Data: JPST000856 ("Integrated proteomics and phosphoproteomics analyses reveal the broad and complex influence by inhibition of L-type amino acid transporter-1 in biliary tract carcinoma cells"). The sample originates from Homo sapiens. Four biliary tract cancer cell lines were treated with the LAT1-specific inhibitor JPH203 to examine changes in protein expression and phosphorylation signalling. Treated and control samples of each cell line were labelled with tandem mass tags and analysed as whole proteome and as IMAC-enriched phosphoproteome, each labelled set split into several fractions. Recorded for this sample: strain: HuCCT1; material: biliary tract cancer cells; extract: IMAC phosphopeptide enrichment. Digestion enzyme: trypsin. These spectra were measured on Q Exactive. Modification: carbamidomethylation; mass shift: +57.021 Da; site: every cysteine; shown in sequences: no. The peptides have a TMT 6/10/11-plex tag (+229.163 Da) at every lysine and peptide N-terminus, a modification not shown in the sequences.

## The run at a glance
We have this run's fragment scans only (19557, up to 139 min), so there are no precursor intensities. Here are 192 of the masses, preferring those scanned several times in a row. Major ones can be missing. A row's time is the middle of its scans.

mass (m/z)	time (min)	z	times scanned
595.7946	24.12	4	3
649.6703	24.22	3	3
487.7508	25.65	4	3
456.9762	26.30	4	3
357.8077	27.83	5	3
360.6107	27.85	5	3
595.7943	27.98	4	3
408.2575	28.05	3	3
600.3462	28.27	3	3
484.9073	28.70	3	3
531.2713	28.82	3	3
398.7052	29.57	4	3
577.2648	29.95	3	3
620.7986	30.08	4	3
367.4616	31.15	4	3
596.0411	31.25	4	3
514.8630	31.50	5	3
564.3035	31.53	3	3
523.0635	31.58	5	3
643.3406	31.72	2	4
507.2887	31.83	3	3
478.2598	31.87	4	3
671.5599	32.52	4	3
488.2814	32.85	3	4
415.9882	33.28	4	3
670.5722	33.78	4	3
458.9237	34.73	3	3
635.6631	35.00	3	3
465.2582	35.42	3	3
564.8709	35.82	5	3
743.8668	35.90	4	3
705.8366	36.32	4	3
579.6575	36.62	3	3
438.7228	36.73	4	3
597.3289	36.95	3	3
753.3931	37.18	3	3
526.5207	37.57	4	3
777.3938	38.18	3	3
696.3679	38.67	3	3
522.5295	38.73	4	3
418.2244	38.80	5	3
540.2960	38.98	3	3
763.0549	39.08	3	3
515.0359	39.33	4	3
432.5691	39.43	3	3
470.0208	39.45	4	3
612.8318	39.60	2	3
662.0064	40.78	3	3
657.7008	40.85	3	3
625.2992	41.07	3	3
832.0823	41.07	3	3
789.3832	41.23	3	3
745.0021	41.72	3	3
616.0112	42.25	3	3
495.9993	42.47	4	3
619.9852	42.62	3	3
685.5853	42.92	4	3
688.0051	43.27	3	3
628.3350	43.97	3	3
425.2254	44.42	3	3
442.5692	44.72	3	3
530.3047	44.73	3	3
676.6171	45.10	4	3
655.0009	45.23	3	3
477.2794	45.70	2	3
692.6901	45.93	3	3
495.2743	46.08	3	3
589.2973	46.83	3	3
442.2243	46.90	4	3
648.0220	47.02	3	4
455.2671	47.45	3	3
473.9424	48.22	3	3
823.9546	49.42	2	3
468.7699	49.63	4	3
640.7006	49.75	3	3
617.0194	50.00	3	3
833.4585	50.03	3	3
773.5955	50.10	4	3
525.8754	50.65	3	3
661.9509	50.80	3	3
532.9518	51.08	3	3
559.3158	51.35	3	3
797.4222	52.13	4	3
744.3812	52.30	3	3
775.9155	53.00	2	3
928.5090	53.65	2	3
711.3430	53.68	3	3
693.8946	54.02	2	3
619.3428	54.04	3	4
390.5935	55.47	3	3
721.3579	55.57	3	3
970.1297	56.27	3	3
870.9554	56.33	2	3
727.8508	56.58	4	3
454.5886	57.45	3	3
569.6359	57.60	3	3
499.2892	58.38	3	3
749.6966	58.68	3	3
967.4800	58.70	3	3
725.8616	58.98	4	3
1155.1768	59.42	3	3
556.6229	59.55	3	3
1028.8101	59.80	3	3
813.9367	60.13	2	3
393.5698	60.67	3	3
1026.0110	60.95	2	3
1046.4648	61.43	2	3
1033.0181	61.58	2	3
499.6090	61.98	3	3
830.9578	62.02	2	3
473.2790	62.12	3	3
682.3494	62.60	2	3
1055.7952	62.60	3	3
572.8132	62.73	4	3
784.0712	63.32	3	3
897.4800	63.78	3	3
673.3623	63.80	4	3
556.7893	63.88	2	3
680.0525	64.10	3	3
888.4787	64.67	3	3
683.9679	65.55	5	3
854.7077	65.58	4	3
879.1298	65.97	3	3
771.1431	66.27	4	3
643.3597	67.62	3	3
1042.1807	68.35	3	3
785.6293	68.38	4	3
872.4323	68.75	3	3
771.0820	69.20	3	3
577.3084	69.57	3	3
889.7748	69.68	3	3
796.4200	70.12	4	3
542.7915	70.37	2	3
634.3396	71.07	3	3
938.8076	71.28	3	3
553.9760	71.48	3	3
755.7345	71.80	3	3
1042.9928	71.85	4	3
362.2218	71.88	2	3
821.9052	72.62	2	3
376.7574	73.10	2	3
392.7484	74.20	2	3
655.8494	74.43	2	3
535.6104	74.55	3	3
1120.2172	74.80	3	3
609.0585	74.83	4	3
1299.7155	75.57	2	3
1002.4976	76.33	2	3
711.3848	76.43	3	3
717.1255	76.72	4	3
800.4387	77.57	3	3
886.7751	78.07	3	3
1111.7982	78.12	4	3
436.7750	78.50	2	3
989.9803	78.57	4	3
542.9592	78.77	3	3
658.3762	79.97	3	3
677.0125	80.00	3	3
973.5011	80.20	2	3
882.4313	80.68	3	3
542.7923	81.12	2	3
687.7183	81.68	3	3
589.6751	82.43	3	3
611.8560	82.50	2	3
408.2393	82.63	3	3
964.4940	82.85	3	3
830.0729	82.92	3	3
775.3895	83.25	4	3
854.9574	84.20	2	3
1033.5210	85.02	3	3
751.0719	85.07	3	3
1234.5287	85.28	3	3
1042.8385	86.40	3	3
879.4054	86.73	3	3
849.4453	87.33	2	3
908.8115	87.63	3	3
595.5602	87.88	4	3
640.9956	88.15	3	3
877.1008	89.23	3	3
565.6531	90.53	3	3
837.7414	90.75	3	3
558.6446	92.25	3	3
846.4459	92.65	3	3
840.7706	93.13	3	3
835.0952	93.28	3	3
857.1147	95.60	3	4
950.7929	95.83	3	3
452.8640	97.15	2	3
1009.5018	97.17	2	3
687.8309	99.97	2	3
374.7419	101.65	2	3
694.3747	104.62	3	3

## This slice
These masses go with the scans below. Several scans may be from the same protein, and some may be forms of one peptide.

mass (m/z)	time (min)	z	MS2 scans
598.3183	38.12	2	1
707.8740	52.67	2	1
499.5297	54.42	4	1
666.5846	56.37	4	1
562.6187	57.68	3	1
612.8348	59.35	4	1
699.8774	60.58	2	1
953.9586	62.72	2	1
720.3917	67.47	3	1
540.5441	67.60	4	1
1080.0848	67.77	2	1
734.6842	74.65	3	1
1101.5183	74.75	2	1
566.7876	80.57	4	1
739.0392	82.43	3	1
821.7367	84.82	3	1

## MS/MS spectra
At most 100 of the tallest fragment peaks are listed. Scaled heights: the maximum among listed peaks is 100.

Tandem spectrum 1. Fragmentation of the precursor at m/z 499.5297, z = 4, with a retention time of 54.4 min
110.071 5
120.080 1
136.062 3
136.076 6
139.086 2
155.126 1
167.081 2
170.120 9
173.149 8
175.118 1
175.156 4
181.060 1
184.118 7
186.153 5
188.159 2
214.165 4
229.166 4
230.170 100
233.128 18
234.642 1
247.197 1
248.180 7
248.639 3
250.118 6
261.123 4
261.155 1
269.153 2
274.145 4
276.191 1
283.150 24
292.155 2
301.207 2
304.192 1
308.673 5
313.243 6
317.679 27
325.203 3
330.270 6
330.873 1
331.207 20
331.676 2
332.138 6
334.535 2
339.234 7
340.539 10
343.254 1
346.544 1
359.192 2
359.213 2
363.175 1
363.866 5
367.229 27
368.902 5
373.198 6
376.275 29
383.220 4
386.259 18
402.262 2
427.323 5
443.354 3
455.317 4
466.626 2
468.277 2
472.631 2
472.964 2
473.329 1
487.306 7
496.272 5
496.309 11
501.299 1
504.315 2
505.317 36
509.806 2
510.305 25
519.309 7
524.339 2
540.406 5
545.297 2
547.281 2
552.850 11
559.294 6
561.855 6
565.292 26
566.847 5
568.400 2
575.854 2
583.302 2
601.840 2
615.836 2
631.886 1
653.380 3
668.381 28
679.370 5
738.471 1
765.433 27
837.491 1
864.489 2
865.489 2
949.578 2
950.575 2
First choice: HES[Phospho]PKIPYEK [confident, 99%]
From: Protein transport protein Sec31A (SEC31A, O94979)
Peak identities: 230.170 (intact tag), 505.317 (y2), 376.275 (y1), 668.381 (y3), 765.433 (y4), 367.229 (b1), 565.292 (b3-H3PO4), 510.305 (b5-H3PO4++), 283.150 (b3-H3PO4++), 233.128 (int PY-CO), 339.234 (a1), 487.306 (y2-H2O), 184.118 (b1++), 559.294 (b5++), 373.198 (b5+++), 136.076 (Imm-Y), 332.138 (b3++), 110.071 (Imm-H), 427.323 (int PK-CO), 496.272 (b2), 566.847 (b6-H3PO4++), 383.220 (y4++), 261.123 (int PY), 455.317 (int PK), 248.639 (b2++), 568.400 (int PKI), 331.676 (b4-H3PO4++), 468.277 (a2), 615.836 (b6++)

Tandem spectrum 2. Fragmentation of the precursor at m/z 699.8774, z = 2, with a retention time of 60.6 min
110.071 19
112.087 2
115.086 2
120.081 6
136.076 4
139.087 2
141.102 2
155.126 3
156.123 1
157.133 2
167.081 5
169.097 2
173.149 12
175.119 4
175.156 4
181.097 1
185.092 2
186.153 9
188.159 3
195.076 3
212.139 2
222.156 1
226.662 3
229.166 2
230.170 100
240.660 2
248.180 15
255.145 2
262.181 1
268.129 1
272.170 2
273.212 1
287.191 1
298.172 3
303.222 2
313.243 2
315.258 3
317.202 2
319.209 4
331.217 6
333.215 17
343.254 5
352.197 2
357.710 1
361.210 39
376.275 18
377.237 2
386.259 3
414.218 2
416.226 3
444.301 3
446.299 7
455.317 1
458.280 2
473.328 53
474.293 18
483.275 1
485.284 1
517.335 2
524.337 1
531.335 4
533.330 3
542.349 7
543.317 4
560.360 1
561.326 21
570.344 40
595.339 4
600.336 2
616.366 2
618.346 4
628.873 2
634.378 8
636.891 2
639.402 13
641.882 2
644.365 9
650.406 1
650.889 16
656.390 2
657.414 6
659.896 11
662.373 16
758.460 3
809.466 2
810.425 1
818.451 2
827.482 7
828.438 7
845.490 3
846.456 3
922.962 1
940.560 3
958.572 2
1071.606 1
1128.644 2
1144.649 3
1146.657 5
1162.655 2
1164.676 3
First choice: MISTPS[Phospho]PK [likely, 65%]; alternatively MIST[Phospho]PSPK [unlikely, 25%]; alternatively MIS[Phospho]TPSPK [unlikely, 5%]
Positional isomers that this scan does not fully resolve.
From: Nuclear cap-binding protein subunit 3 (NCBP3, Q53F19)
Peak identities under the best match: 230.170 (intact tag), 473.328 (y2), 361.210 (b1), 561.326 (b3), 474.293 (b2), 376.275 (y1), 333.215 (a1), 662.373 (b4), 650.889 (prec-H3PO4++), 639.402 (y4-H3PO4), 644.365 (b4-H2O), 634.378 (a4), 542.349 (y3-H3PO4), 446.299 (a2), 827.482 (y6-H3PO4), 543.317 (b3-H2O), 533.330 (a3), 940.560 (y7-H3PO4), 455.317 (y2-H2O)

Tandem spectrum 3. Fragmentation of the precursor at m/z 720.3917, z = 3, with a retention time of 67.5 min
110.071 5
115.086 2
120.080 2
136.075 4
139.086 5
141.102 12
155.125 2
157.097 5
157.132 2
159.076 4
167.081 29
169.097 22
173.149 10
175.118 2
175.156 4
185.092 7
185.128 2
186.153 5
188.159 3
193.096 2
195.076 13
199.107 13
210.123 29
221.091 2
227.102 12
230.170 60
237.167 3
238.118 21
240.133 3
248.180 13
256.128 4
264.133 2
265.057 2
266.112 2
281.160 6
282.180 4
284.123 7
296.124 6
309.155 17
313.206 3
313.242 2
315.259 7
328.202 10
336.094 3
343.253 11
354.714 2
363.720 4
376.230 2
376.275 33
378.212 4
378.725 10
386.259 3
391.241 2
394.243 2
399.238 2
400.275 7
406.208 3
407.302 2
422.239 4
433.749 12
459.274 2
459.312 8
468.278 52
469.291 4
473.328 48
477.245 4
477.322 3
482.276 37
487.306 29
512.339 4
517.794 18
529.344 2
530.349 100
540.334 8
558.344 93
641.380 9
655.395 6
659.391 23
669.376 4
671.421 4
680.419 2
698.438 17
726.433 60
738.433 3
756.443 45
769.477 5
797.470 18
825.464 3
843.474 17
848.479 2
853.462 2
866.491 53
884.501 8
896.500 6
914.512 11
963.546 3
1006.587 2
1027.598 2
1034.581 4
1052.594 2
First choice: LGSAPAAS[Phospho]PALASPEGPK [confident, 99%]
From: Coiled-coil domain-containing protein 9B (CCDC9B, Q6ZUT6)
Peak identities: 530.349 (y3), 558.344 (b4), 726.433 (b6), 230.170 (intact tag), 866.491 (b8-H3PO4), 473.328 (y2), 756.443 (y5), 376.275 (y1), 167.081 (int SP-H2O), 487.306 (b3), 659.391 (y4), 169.097 (int AP), 238.118 (int SAP-H2O), 797.470 (b7), 698.438 (a6), 843.474 (y6), 199.107 (int PE-CO), 141.102 (int AP-CO), 227.102 (int PE), 914.512 (y7), 343.253 (b1), 378.725 (y5++), 641.380 (y4-H2O), 459.312 (a3), 540.334 (b4-H2O), 315.259 (a1), 400.275 (b2), 284.123 (int PEG), 185.092 (int SP), 655.395 (b5), 896.500 (y7-H2O), 157.097 (int SP-CO), 769.477 (a7), 282.180 (int PAL), 512.339 (y3-H2O), 1034.581 (b10-H3PO4), 256.128 (int SAP), 159.076 (int SA), 422.239 (y6++), 469.291 (b3-H2O), 237.167 (y2++), 825.464 (y6-H2O), 963.546 (b9-H3PO4), 240.133 (int APA), 336.094 (int AS[Phospho]P), 738.433 (y5-H2O), 1027.598 (y8), 157.132 (int AL-CO), 266.112 (int PEG-H2O), 265.057 (int S[Phospho]P), 185.128 (int AL)

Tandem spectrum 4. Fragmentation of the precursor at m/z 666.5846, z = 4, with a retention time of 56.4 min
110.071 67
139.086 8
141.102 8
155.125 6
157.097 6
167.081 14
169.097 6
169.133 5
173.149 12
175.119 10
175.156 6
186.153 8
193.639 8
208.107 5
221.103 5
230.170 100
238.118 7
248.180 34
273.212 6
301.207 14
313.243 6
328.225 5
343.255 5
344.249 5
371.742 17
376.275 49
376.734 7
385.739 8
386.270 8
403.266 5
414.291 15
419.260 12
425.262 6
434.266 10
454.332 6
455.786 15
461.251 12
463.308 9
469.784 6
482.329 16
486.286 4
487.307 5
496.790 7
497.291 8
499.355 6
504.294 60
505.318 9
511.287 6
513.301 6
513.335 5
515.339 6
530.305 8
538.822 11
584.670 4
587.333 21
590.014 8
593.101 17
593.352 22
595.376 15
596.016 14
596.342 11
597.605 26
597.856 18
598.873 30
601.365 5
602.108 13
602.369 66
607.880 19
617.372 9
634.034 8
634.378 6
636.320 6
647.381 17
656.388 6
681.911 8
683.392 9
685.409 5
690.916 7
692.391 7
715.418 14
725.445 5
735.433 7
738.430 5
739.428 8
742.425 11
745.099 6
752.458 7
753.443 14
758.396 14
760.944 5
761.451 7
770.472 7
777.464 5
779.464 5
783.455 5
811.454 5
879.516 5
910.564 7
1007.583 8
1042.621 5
First choice: no reliable match

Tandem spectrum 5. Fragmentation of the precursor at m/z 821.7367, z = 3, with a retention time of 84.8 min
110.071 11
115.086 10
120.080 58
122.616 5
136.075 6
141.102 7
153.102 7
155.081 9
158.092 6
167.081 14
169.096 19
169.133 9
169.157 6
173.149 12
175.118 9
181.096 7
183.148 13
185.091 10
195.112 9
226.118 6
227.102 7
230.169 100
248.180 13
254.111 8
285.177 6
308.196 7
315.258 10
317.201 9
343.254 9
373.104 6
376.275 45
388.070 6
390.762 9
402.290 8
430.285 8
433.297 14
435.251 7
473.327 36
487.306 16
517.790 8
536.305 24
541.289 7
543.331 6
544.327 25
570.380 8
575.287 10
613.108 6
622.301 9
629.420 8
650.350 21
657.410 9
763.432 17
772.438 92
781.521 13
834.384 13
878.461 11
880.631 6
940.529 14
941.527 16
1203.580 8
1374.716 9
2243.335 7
First choice: SLGGLDPAFTS[Phospho]TEDLNCK [possible, 45%]; alternatively SLGGLDPAFT[Phospho]STEDLNCK [unlikely, 35%]; alternatively SLGGLDPAFTST[Phospho]EDLNCK [unlikely, 20%]
Positional isomers that this scan does not fully resolve.
From: Signal-induced proliferation-associated 1-like protein 3 (SIPA1L3, O60292)
Peak identities under the best match: 230.169 (intact tag), 772.438 (b6), 120.080 (Imm-F), 376.275 (y1), 544.327 (b4), 536.305 (y2), 650.350 (y3), 763.432 (y4), 487.306 (b3), 941.527 (b8 iso1), 940.529 (b8), 878.461 (y5), 657.410 (b5), 317.201 (b1), 629.420 (a5), 430.285 (b2), 402.290 (a2)

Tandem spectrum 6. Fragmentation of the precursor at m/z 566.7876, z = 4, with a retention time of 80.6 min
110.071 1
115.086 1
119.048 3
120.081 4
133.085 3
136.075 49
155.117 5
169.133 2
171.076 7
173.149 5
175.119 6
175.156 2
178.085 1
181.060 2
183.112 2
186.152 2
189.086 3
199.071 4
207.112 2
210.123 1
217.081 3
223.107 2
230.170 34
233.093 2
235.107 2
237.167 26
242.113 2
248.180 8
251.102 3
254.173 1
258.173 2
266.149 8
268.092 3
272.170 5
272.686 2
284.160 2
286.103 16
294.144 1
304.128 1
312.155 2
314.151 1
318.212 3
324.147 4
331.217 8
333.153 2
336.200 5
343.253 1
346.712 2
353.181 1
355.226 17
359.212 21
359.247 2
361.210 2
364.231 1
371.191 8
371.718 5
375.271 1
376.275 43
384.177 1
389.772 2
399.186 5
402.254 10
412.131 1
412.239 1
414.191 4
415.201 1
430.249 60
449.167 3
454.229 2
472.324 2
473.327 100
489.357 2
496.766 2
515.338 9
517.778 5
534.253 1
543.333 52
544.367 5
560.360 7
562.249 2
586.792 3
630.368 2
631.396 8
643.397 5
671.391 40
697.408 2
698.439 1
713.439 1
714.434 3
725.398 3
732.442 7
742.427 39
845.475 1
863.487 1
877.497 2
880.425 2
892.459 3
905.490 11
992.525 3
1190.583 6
First choice: EAIQAYSES[Phospho]LMTSAPK [probable, 95%]
From: Isoform 1 of Scavenger receptor class B member 1 (SCARB1, Q8WTV0-2) (or a close relative)
Peak identities: 473.327 (y2), 430.249 (b2), 543.333 (b3), 136.075 (Imm-Y), 376.275 (y1), 671.391 (b4), 742.427 (b5), 230.170 (intact tag), 237.167 (y2++), 359.212 (b1), 905.490 (b6), 402.254 (a2), 515.338 (a3), 631.396 (y4), 331.217 (a1), 732.442 (y5), 171.076 (int TS-H2O), 1190.583 (b9-H3PO4), 544.367 (y3), 643.397 (a4), 199.071 (int SE-H2O), 251.102 (int YS), 992.525 (b7), 189.086 (int TS), 714.434 (y5-H2O), 725.398 (b5-NH3), 217.081 (int SE), 233.093 (int MT), 877.497 (a6), 272.686 (y3++), 359.247 (y1-NH3), 223.107 (int YS-CO), 207.112 (int AY-CO), 235.107 (int AY), 863.487 (y6), 412.239 (b2-H2O), 845.475 (y6-H2O), 412.131 (int S[Phospho]LM)

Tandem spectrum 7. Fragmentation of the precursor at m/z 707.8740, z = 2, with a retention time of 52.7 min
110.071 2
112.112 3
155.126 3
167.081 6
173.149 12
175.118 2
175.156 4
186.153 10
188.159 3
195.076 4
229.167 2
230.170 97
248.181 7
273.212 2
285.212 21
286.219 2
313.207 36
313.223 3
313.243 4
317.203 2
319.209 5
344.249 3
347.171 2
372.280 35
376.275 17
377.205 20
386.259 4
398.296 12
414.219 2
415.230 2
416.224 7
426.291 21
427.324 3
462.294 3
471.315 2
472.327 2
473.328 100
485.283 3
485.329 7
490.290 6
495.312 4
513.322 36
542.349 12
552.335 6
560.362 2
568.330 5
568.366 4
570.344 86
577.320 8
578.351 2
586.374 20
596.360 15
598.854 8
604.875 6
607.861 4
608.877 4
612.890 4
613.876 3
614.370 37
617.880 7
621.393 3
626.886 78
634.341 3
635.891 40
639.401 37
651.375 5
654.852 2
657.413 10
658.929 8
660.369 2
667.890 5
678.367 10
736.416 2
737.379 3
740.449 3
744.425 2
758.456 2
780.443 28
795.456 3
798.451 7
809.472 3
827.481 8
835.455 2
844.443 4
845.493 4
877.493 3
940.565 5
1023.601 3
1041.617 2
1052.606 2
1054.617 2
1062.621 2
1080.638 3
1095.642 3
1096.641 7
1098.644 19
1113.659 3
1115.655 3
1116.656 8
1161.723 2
First choice: M[Oxidation]ISTPS[Phospho]PK [probable, 95%]
From: Nuclear cap-binding protein subunit 3 (NCBP3, Q53F19)
Peak identities: 473.328 (y2), 230.170 (intact tag), 639.401 (y4-H3PO4), 614.370 (b4-CH4SO), 513.322 (b3-CH4SO), 426.291 (b2-CH4SO), 377.205 (b1), 376.275 (y1), 542.349 (y3-H3PO4), 678.367 (b4), 577.320 (b3), 827.481 (y6-H3PO4), 490.290 (b2), 940.565 (y7-H3PO4), 844.443 (b6-H3PO4), 740.449 (y5-H3PO4), 462.294 (a2), 737.379 (y4)

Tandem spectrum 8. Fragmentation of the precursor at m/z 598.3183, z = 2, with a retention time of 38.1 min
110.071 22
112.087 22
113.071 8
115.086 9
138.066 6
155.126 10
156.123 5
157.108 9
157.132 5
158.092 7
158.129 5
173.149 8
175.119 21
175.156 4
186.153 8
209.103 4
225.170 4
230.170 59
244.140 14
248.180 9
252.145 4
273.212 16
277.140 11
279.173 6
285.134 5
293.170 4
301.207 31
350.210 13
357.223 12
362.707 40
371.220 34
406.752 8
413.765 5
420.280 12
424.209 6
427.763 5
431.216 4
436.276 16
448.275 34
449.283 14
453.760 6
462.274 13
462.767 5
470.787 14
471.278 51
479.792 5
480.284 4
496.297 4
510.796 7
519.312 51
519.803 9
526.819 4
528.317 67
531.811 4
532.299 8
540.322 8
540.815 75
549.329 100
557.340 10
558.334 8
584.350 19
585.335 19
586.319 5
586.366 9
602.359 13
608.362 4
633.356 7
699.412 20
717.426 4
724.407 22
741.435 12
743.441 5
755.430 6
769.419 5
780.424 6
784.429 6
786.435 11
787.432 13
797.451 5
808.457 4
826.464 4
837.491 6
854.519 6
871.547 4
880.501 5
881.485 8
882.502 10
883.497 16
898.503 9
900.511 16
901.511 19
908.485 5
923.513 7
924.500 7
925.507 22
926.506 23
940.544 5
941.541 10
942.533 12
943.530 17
First choice: AFHRLS[Phospho]R [confident, 99%]
From: Signal-induced proliferation-associated 1-like protein 3 (SIPA1L3, O60292)
Peak identities: 549.329 (prec-H3PO4++), 230.170 (intact tag), 362.707 (b4-NH3++), 371.220 (b4++), 448.275 (b2), 301.207 (b1), 110.071 (Imm-H), 112.087 (Imm-R-NH3), 724.407 (b4-NH3), 175.119 (y1), 585.335 (b3), 273.212 (a1), 244.140 (y2-H3PO4), 462.274 (b6-H3PO4++), 420.280 (a2), 741.435 (b4), 357.223 (y3-H3PO4), 557.340 (a3), 157.108 (y1-H2O), 158.092 (y1-NH3), 854.519 (b5), 837.491 (b5-NH3), 797.451 (y6-H3PO4), 427.763 (b5++)

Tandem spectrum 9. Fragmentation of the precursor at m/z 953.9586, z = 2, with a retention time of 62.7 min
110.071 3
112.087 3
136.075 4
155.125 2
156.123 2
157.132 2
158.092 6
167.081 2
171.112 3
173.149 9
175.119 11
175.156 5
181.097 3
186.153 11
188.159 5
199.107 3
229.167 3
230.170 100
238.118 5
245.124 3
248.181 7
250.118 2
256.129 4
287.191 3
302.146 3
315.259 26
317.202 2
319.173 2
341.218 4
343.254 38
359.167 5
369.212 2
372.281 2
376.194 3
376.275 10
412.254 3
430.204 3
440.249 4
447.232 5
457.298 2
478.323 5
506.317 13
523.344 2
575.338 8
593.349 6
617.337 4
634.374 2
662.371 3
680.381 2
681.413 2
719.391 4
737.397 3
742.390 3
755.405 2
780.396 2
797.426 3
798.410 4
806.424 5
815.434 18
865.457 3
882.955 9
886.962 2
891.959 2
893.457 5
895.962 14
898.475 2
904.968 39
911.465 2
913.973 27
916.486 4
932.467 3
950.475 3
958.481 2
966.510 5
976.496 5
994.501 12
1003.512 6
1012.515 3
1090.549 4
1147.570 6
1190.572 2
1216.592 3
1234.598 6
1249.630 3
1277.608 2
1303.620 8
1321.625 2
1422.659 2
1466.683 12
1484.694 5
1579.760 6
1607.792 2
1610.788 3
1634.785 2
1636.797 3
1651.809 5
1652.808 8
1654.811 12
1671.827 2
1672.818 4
First choice: LYSS[Phospho]GSSTPTGLAGGSR [possible, 55%]; alternatively LYS[Phospho]SGSSTPTGLAGGSR [unlikely, 35%]; alternatively LYSSGS[Phospho]STPTGLAGGSR [unlikely, 10%]
Positional isomers that this scan does not fully resolve.
From: Signal-induced proliferation-associated 1-like protein 3 (SIPA1L3, O60292)
Peak identities under the best match: 230.170 (intact tag), 904.968 (prec-H3PO4++), 343.254 (b1), 315.259 (a1), 815.434 (y9), 506.317 (b2), 1466.683 (y16-H3PO4), 994.501 (b8-H3PO4), 175.119 (y1), 1303.620 (y15-H3PO4), 575.338 (b3-H2O), 158.092 (y1-NH3), 1003.512 (y11), 1147.570 (y13), 593.349 (b3), 447.232 (y5), 238.118 (int PTG-H2O), 478.323 (a2), 806.424 (b6-H3PO4), 359.167 (y4-NH3), 893.457 (b7-H3PO4), 256.129 (int PTG), 916.486 (y10), 798.410 (y9-NH3), 719.391 (b5-H3PO4), 136.075 (Imm-Y), 617.337 (y7), 440.249 (int PTGLA), 1090.549 (y12), 662.371 (b4-H3PO4), 245.124 (y2-NH3), 171.112 (int GL), 1216.592 (y14-H3PO4), 181.097 (int TP-H2O), 376.194 (y4), 199.107 (int TP), 112.087 (Imm-R-NH3), 1249.630 (b11-H3PO4), 302.146 (y3-NH3), 430.204 (y5-NH3), 797.426 (y9-H2O), 898.475 (y10-H2O), 369.212 (int PTGL), 319.173 (y3)

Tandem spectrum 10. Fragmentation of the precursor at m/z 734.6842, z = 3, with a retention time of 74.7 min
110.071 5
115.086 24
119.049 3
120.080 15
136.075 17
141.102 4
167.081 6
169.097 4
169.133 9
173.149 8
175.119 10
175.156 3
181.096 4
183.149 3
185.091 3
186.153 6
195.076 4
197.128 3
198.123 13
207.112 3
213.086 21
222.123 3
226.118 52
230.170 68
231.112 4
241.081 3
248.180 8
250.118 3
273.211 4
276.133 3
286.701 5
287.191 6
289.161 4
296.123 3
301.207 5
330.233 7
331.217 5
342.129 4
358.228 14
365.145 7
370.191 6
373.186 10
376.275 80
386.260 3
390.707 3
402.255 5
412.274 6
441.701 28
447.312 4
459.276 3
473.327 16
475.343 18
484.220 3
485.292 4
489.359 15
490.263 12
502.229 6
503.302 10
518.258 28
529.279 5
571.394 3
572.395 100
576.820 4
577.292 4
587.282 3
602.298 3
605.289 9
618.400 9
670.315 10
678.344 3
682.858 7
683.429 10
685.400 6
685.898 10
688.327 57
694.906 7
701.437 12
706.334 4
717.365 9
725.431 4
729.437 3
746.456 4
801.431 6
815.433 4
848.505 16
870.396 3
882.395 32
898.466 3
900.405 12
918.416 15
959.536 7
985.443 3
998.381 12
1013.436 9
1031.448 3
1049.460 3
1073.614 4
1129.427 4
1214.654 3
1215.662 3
First choice: GACST[Phospho]PDMPQFEPVK [confident, 98%]
From: Band 4.1-like protein 1 (EPB41L1, Q9H4G0)
Peak identities: 572.395 (y3), 376.275 (y1), 230.170 (intact tag), 688.327 (b5-H3PO4), 226.118 (int PQ), 518.258 (b3), 213.086 (int PD), 475.343 (y2), 848.505 (y5), 120.080 (Imm-F), 358.228 (b2), 198.123 (int PQ-CO), 490.263 (a3), 701.437 (y4), 998.381 (b7), 900.405 (b7-H3PO4), 683.429 (y4-H2O), 373.186 (int PQF), 605.289 (b4), 169.133 (int PV-CO), 959.536 (y6-NH3), 330.233 (a2), 502.229 (int PQFE), 287.191 (b1), 286.701 (y3++), 577.292 (a4), 1129.427 (b8), 1073.614 (y7), 185.091 (int PD-CO), 587.282 (b4-H2O), 1031.448 (b8-H3PO4), 276.133 (int QF), 197.128 (int PV)

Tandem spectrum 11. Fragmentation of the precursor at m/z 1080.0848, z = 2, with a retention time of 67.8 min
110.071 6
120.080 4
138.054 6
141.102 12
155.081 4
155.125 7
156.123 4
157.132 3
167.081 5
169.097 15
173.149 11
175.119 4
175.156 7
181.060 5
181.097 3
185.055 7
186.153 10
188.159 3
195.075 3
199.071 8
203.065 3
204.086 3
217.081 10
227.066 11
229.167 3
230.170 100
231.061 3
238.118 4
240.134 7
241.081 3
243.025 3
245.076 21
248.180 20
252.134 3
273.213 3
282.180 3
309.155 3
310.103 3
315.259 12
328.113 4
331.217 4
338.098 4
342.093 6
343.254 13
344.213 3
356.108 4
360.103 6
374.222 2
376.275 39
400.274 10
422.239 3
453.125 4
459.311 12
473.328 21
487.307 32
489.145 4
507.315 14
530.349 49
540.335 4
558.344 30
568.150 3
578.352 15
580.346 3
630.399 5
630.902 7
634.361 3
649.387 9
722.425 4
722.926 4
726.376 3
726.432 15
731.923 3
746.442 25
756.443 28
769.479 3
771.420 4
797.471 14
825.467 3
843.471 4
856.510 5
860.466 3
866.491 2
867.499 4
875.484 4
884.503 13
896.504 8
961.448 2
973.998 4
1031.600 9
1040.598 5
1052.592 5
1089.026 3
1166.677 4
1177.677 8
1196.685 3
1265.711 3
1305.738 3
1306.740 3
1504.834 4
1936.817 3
The same neutral mass as scan 3, at another charge and at about the same time. A modification may sit on another residue here, which would move the fragments between the two sites. Shared peaks include that scan's b3, b4, b6, b7, y1, y2, y3 and y5.
First choice: LGSAPAASPALAS[Phospho]PEGPK [confident, 99%]
From: Coiled-coil domain-containing protein 9B (CCDC9B, Q6ZUT6)
Peak identities: 230.170 (intact tag), 530.349 (y3), 376.275 (y1), 487.307 (b3), 558.344 (b4), 756.443 (y5), 473.328 (y2), 726.432 (b6), 797.471 (b7), 343.254 (b1), 884.503 (b8), 315.259 (a1), 459.311 (a3), 400.274 (b2), 896.504 (y7-H3PO4), 1177.677 (y10-H3PO4), 240.134 (int APA), 1052.592 (b10), 856.510 (a8), 540.335 (b4-H2O), 769.479 (a7), 825.467 (y6-H3PO4), 282.180 (int PAL), 1306.740 (b13-H3PO4 iso1), 1305.738 (b13-H3PO4), 866.491 (b8-H2O)

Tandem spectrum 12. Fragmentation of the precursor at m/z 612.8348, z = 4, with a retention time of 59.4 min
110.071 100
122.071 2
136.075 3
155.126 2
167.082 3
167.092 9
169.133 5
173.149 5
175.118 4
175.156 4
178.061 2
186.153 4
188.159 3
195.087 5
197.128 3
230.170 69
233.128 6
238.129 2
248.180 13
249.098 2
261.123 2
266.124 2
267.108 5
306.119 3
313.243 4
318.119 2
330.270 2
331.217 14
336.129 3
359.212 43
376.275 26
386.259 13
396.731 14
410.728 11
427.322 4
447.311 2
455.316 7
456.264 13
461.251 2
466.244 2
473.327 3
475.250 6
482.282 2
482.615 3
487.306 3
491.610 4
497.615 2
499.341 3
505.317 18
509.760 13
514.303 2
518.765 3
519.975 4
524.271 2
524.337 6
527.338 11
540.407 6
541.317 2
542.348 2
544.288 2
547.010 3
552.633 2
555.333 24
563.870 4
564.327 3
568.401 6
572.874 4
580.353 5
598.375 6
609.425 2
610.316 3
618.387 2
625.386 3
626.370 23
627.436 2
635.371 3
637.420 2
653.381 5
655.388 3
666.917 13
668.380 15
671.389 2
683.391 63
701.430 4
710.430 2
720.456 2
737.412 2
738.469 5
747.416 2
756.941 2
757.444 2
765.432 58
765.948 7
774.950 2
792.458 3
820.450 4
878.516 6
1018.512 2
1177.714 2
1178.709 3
Against scan 1, the neutral mass is about 453.22 Da heavier. Shared peaks include that scan's y1, y2, y3 and y4. Shifted by that mass, divided by the ion's charge: that scan's b1 to 820.450 (b6 here), b1++ to 410.728 (b6++ here), b2++ to 475.250 (b7++ here), b5+++ to 524.271 (b10+++ here).
First choice: EPVAGHES[Phospho]PKIPYEK [confident, 99%]
From: Protein transport protein Sec31A (SEC31A, O94979)
Peak identities: 110.071 (Imm-H), 230.170 (intact tag), 683.391 (b5), 765.432 (y4), 359.212 (b1), 376.275 (y1), 555.333 (b3), 626.370 (b4), 505.317 (y2), 668.380 (y3), 331.217 (a1), 456.264 (b2), 666.917 (y7++), 509.760 (b8-H3PO4++), 527.338 (a3), 410.728 (b6++), 167.092 (int GH-CO), 455.316 (int PK), 765.948 (y9-H3PO4++), 568.401 (int PKI), 598.375 (a4), 475.250 (b7++), 233.128 (int PY-CO), 878.516 (y5), 267.108 (int HE), 195.087 (int GH), 169.133 (int PV-CO), 701.430 (y8-H3PO4++), 820.450 (b6), 427.322 (int PK-CO), 792.458 (a6), 136.075 (Imm-Y), 487.306 (y2-H2O), 197.128 (int PV), 249.098 (int HE-H2O), 261.123 (int PY), 618.387 (y6++), 466.244 (b7-H2O++), 747.416 (y4-H2O), 524.271 (b10+++), 266.124 (int AGH), 1018.512 (b8-H3PO4)

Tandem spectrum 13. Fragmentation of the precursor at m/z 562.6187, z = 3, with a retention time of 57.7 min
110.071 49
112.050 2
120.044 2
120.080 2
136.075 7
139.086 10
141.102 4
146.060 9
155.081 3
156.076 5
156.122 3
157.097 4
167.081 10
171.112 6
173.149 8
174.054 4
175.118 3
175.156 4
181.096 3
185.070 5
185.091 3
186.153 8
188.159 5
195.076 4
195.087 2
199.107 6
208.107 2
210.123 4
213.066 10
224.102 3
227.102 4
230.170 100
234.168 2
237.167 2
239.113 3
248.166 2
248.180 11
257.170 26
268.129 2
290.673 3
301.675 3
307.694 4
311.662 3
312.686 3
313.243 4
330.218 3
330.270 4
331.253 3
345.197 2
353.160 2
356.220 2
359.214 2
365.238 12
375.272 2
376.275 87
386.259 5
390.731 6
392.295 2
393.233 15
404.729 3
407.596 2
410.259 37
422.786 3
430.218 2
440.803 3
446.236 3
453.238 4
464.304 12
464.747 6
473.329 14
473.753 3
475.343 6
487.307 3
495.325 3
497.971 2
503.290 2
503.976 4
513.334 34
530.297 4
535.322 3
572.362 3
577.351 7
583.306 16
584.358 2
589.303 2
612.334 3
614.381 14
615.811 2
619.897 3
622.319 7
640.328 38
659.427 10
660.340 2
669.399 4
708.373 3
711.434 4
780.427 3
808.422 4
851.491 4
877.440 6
First choice: unassigned

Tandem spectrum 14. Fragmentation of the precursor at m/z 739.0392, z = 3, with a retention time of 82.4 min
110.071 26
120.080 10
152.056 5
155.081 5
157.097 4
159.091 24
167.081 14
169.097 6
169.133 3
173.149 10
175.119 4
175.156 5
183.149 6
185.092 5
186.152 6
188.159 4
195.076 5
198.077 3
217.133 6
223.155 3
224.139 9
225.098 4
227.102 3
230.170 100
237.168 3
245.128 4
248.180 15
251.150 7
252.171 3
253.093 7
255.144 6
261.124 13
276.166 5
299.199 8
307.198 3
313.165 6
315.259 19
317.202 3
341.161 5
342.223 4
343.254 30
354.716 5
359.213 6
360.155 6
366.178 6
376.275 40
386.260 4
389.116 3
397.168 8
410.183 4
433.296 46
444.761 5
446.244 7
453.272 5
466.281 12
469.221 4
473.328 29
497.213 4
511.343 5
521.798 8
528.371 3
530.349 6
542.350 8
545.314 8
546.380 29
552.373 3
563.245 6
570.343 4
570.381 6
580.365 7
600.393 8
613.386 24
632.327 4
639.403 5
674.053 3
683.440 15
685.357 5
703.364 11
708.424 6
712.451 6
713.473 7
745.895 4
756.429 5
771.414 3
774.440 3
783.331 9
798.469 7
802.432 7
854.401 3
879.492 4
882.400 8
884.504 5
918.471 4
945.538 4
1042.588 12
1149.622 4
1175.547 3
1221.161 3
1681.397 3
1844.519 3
First choice: IPAS[Phospho]QTS[Phospho]VPFDHLGK [possible, 50%]; alternatively IPAS[Phospho]QT[Phospho]SVPFDHLGK [possible, 45%]
Positional isomers that this scan does not fully resolve.
From: Casein kinase I isoform epsilon (CSNK1E, P49674)
Peak identities under the best match: 230.170 (intact tag), 433.296 (y2), 376.275 (y1), 343.254 (b1), 546.380 (y3), 110.071 (Imm-H), 315.259 (a1), 683.440 (y4), 1042.588 (y7), 120.080 (Imm-F), 521.798 (y7++), 580.365 (b4-H3PO4), 798.469 (y5), 708.424 (b5-H3PO4), 366.178 (int DHL), 360.155 (int PFD), 511.343 (b3), 497.213 (int PFDH), 945.538 (y6), 342.223 (y4++), 528.371 (y3-H2O)

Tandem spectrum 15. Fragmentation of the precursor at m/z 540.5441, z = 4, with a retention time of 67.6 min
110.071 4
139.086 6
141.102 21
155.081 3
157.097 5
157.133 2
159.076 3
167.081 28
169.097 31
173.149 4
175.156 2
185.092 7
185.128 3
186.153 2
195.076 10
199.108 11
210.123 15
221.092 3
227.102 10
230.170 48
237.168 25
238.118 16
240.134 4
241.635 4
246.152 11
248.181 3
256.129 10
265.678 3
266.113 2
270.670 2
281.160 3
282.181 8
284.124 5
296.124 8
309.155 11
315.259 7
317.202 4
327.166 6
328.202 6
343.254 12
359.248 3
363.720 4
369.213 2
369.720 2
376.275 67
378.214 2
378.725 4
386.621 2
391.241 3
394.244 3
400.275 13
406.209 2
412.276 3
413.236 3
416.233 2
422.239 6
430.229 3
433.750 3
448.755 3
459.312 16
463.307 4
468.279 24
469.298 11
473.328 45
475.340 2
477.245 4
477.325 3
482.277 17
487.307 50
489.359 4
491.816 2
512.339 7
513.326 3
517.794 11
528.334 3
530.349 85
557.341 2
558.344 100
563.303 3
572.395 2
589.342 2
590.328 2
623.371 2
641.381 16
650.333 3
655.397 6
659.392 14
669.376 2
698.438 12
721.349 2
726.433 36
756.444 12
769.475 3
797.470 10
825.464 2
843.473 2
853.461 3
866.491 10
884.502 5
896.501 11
The same neutral mass as scan 3, at another charge and at about the same time. A modification may sit on another residue here, which would move the fragments between the two sites. Recurring here: that scan's b7, y1, y2, y2++, y3, y4, y5 and y5++.
First choice: LGSAPAASPALAS[Phospho]PEGPK [possible, 50%]; alternatively LGSAPAAS[Phospho]PALASPEGPK [possible, 45%]
Positional isomers that this scan does not fully resolve.
From: Coiled-coil domain-containing protein 9B (CCDC9B, Q6ZUT6)
Peak identities under the best match: 558.344 (b4), 530.349 (y3), 376.275 (y1), 487.307 (b3), 230.170 (intact tag), 473.328 (y2), 726.433 (b6), 169.097 (int AP), 167.081 (int SP-H2O), 237.168 (y2++), 141.102 (int AP-CO), 459.312 (a3), 641.381 (y4-H2O), 238.118 (int SAP-H2O), 659.392 (y4), 400.275 (b2), 698.438 (a6), 756.444 (y5), 343.254 (b1), 469.298 (b3-H2O), 896.501 (y7-H3PO4), 199.108 (int PE-CO), 866.491 (b8-H2O), 256.129 (int SAP), 227.102 (int PE), 797.470 (b7), 282.181 (int PAL), 185.092 (int SP), 315.259 (a1), 512.339 (y3-H2O), 327.166 (int SAPA), 655.397 (b5), 284.124 (int PEG), 157.097 (int SP-CO), 884.502 (b8), 240.134 (int APA), 378.725 (y5++), 155.081 (int GP), 159.076 (int SA), 265.678 (y3++), 413.236 (y6-H3PO4++), 513.326 (y3-NH3), 769.475 (a7), 185.128 (int AL), 359.248 (y1-NH3), 448.755 (y7-H3PO4++), 157.133 (int AL-CO), 266.113 (int PEG-H2O), 369.720 (y5-H2O++), 369.213 (int SPAL), 589.342 (y10-H3PO4++), 825.464 (y6-H3PO4)

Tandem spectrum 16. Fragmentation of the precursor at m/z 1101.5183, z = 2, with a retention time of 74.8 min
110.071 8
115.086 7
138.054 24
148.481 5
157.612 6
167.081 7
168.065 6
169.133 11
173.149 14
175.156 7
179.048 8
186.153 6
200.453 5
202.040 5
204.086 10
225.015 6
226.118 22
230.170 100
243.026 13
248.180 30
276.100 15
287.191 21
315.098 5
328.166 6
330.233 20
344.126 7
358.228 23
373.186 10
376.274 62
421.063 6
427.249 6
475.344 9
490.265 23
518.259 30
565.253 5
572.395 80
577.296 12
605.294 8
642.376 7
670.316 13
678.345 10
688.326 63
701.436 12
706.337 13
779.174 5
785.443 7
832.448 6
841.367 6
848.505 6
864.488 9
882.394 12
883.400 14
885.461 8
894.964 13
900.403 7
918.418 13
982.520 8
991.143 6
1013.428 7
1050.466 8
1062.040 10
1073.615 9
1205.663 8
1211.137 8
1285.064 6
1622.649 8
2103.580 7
Same neutral mass as scan 10, in a different charge state and at about the same time. Recurring here: scan 10's b3, b4, y1, y2, y3, y4, y5 and y7.
First choice: GACST[Phospho]PDMPQFEPVK [confident, 98%]
From: Band 4.1-like protein 1 (EPB41L1, Q9H4G0)
Peak identities: 230.170 (intact tag), 572.395 (y3), 688.326 (b5-H3PO4), 376.274 (y1), 518.259 (b3), 490.265 (a3), 358.228 (b2), 287.191 (b1), 330.233 (a2), 577.296 (a4), 701.436 (y4), 373.186 (int PQF), 475.344 (y2), 1073.615 (y7), 605.294 (b4), 344.126 (int PDM), 900.403 (b7-H3PO4), 848.505 (y5)

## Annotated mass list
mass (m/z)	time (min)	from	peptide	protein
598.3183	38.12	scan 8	AFHRLS[Phospho]R	SIPA1L3
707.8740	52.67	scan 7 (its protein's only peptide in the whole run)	M[Oxidation]ISTPS[Phospho]PK	NCBP3 (rests on one peptide)
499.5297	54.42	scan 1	HES[Phospho]PKIPYEK	SEC31A
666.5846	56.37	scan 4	unassigned	-
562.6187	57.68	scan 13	unassigned	-
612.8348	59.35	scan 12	EPVAGHES[Phospho]PKIPYEK	SEC31A
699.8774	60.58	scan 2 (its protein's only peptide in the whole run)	MISTPS[Phospho]PK (site uncertain)	NCBP3 (rests on one peptide)
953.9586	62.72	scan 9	LYSS[Phospho]GSSTPTGLAGGSR (site uncertain)	SIPA1L3
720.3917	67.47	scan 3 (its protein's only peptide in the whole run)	LGSAPAAS[Phospho]PALASPEGPK	CCDC9B (rests on one peptide)
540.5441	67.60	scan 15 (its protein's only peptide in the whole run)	LGSAPAASPALAS[Phospho]PEGPK (site uncertain)	CCDC9B (rests on one peptide)
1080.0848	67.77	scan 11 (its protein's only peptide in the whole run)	LGSAPAASPALAS[Phospho]PEGPK	CCDC9B (rests on one peptide)
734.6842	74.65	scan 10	GACST[Phospho]PDMPQFEPVK	EPB41L1
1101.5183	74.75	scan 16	GACST[Phospho]PDMPQFEPVK	EPB41L1
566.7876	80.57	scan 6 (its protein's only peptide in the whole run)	EAIQAYSES[Phospho]LMTSAPK	SCARB1 (or a close relative) (rests on one peptide)
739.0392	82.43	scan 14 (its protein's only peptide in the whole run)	IPAS[Phospho]QTS[Phospho]VPFDHLGK (site uncertain)	CSNK1E (rests on one peptide)
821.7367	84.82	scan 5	SLGGLDPAFTS[Phospho]TEDLNCK (site uncertain)	SIPA1L3

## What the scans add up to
- Scans 1 and 12: 2 peptides of Protein transport protein Sec31A (SEC31A, O94979). These scans cover residues 792-806 of its 1220 residues.
- Scans 5, 8 and 9: 3 peptides of Signal-induced proliferation-associated 1-like protein 3 (SIPA1L3, O60292). These scans cover residues 137-143, 391-408 and 1380-1396 of its 1781 residues.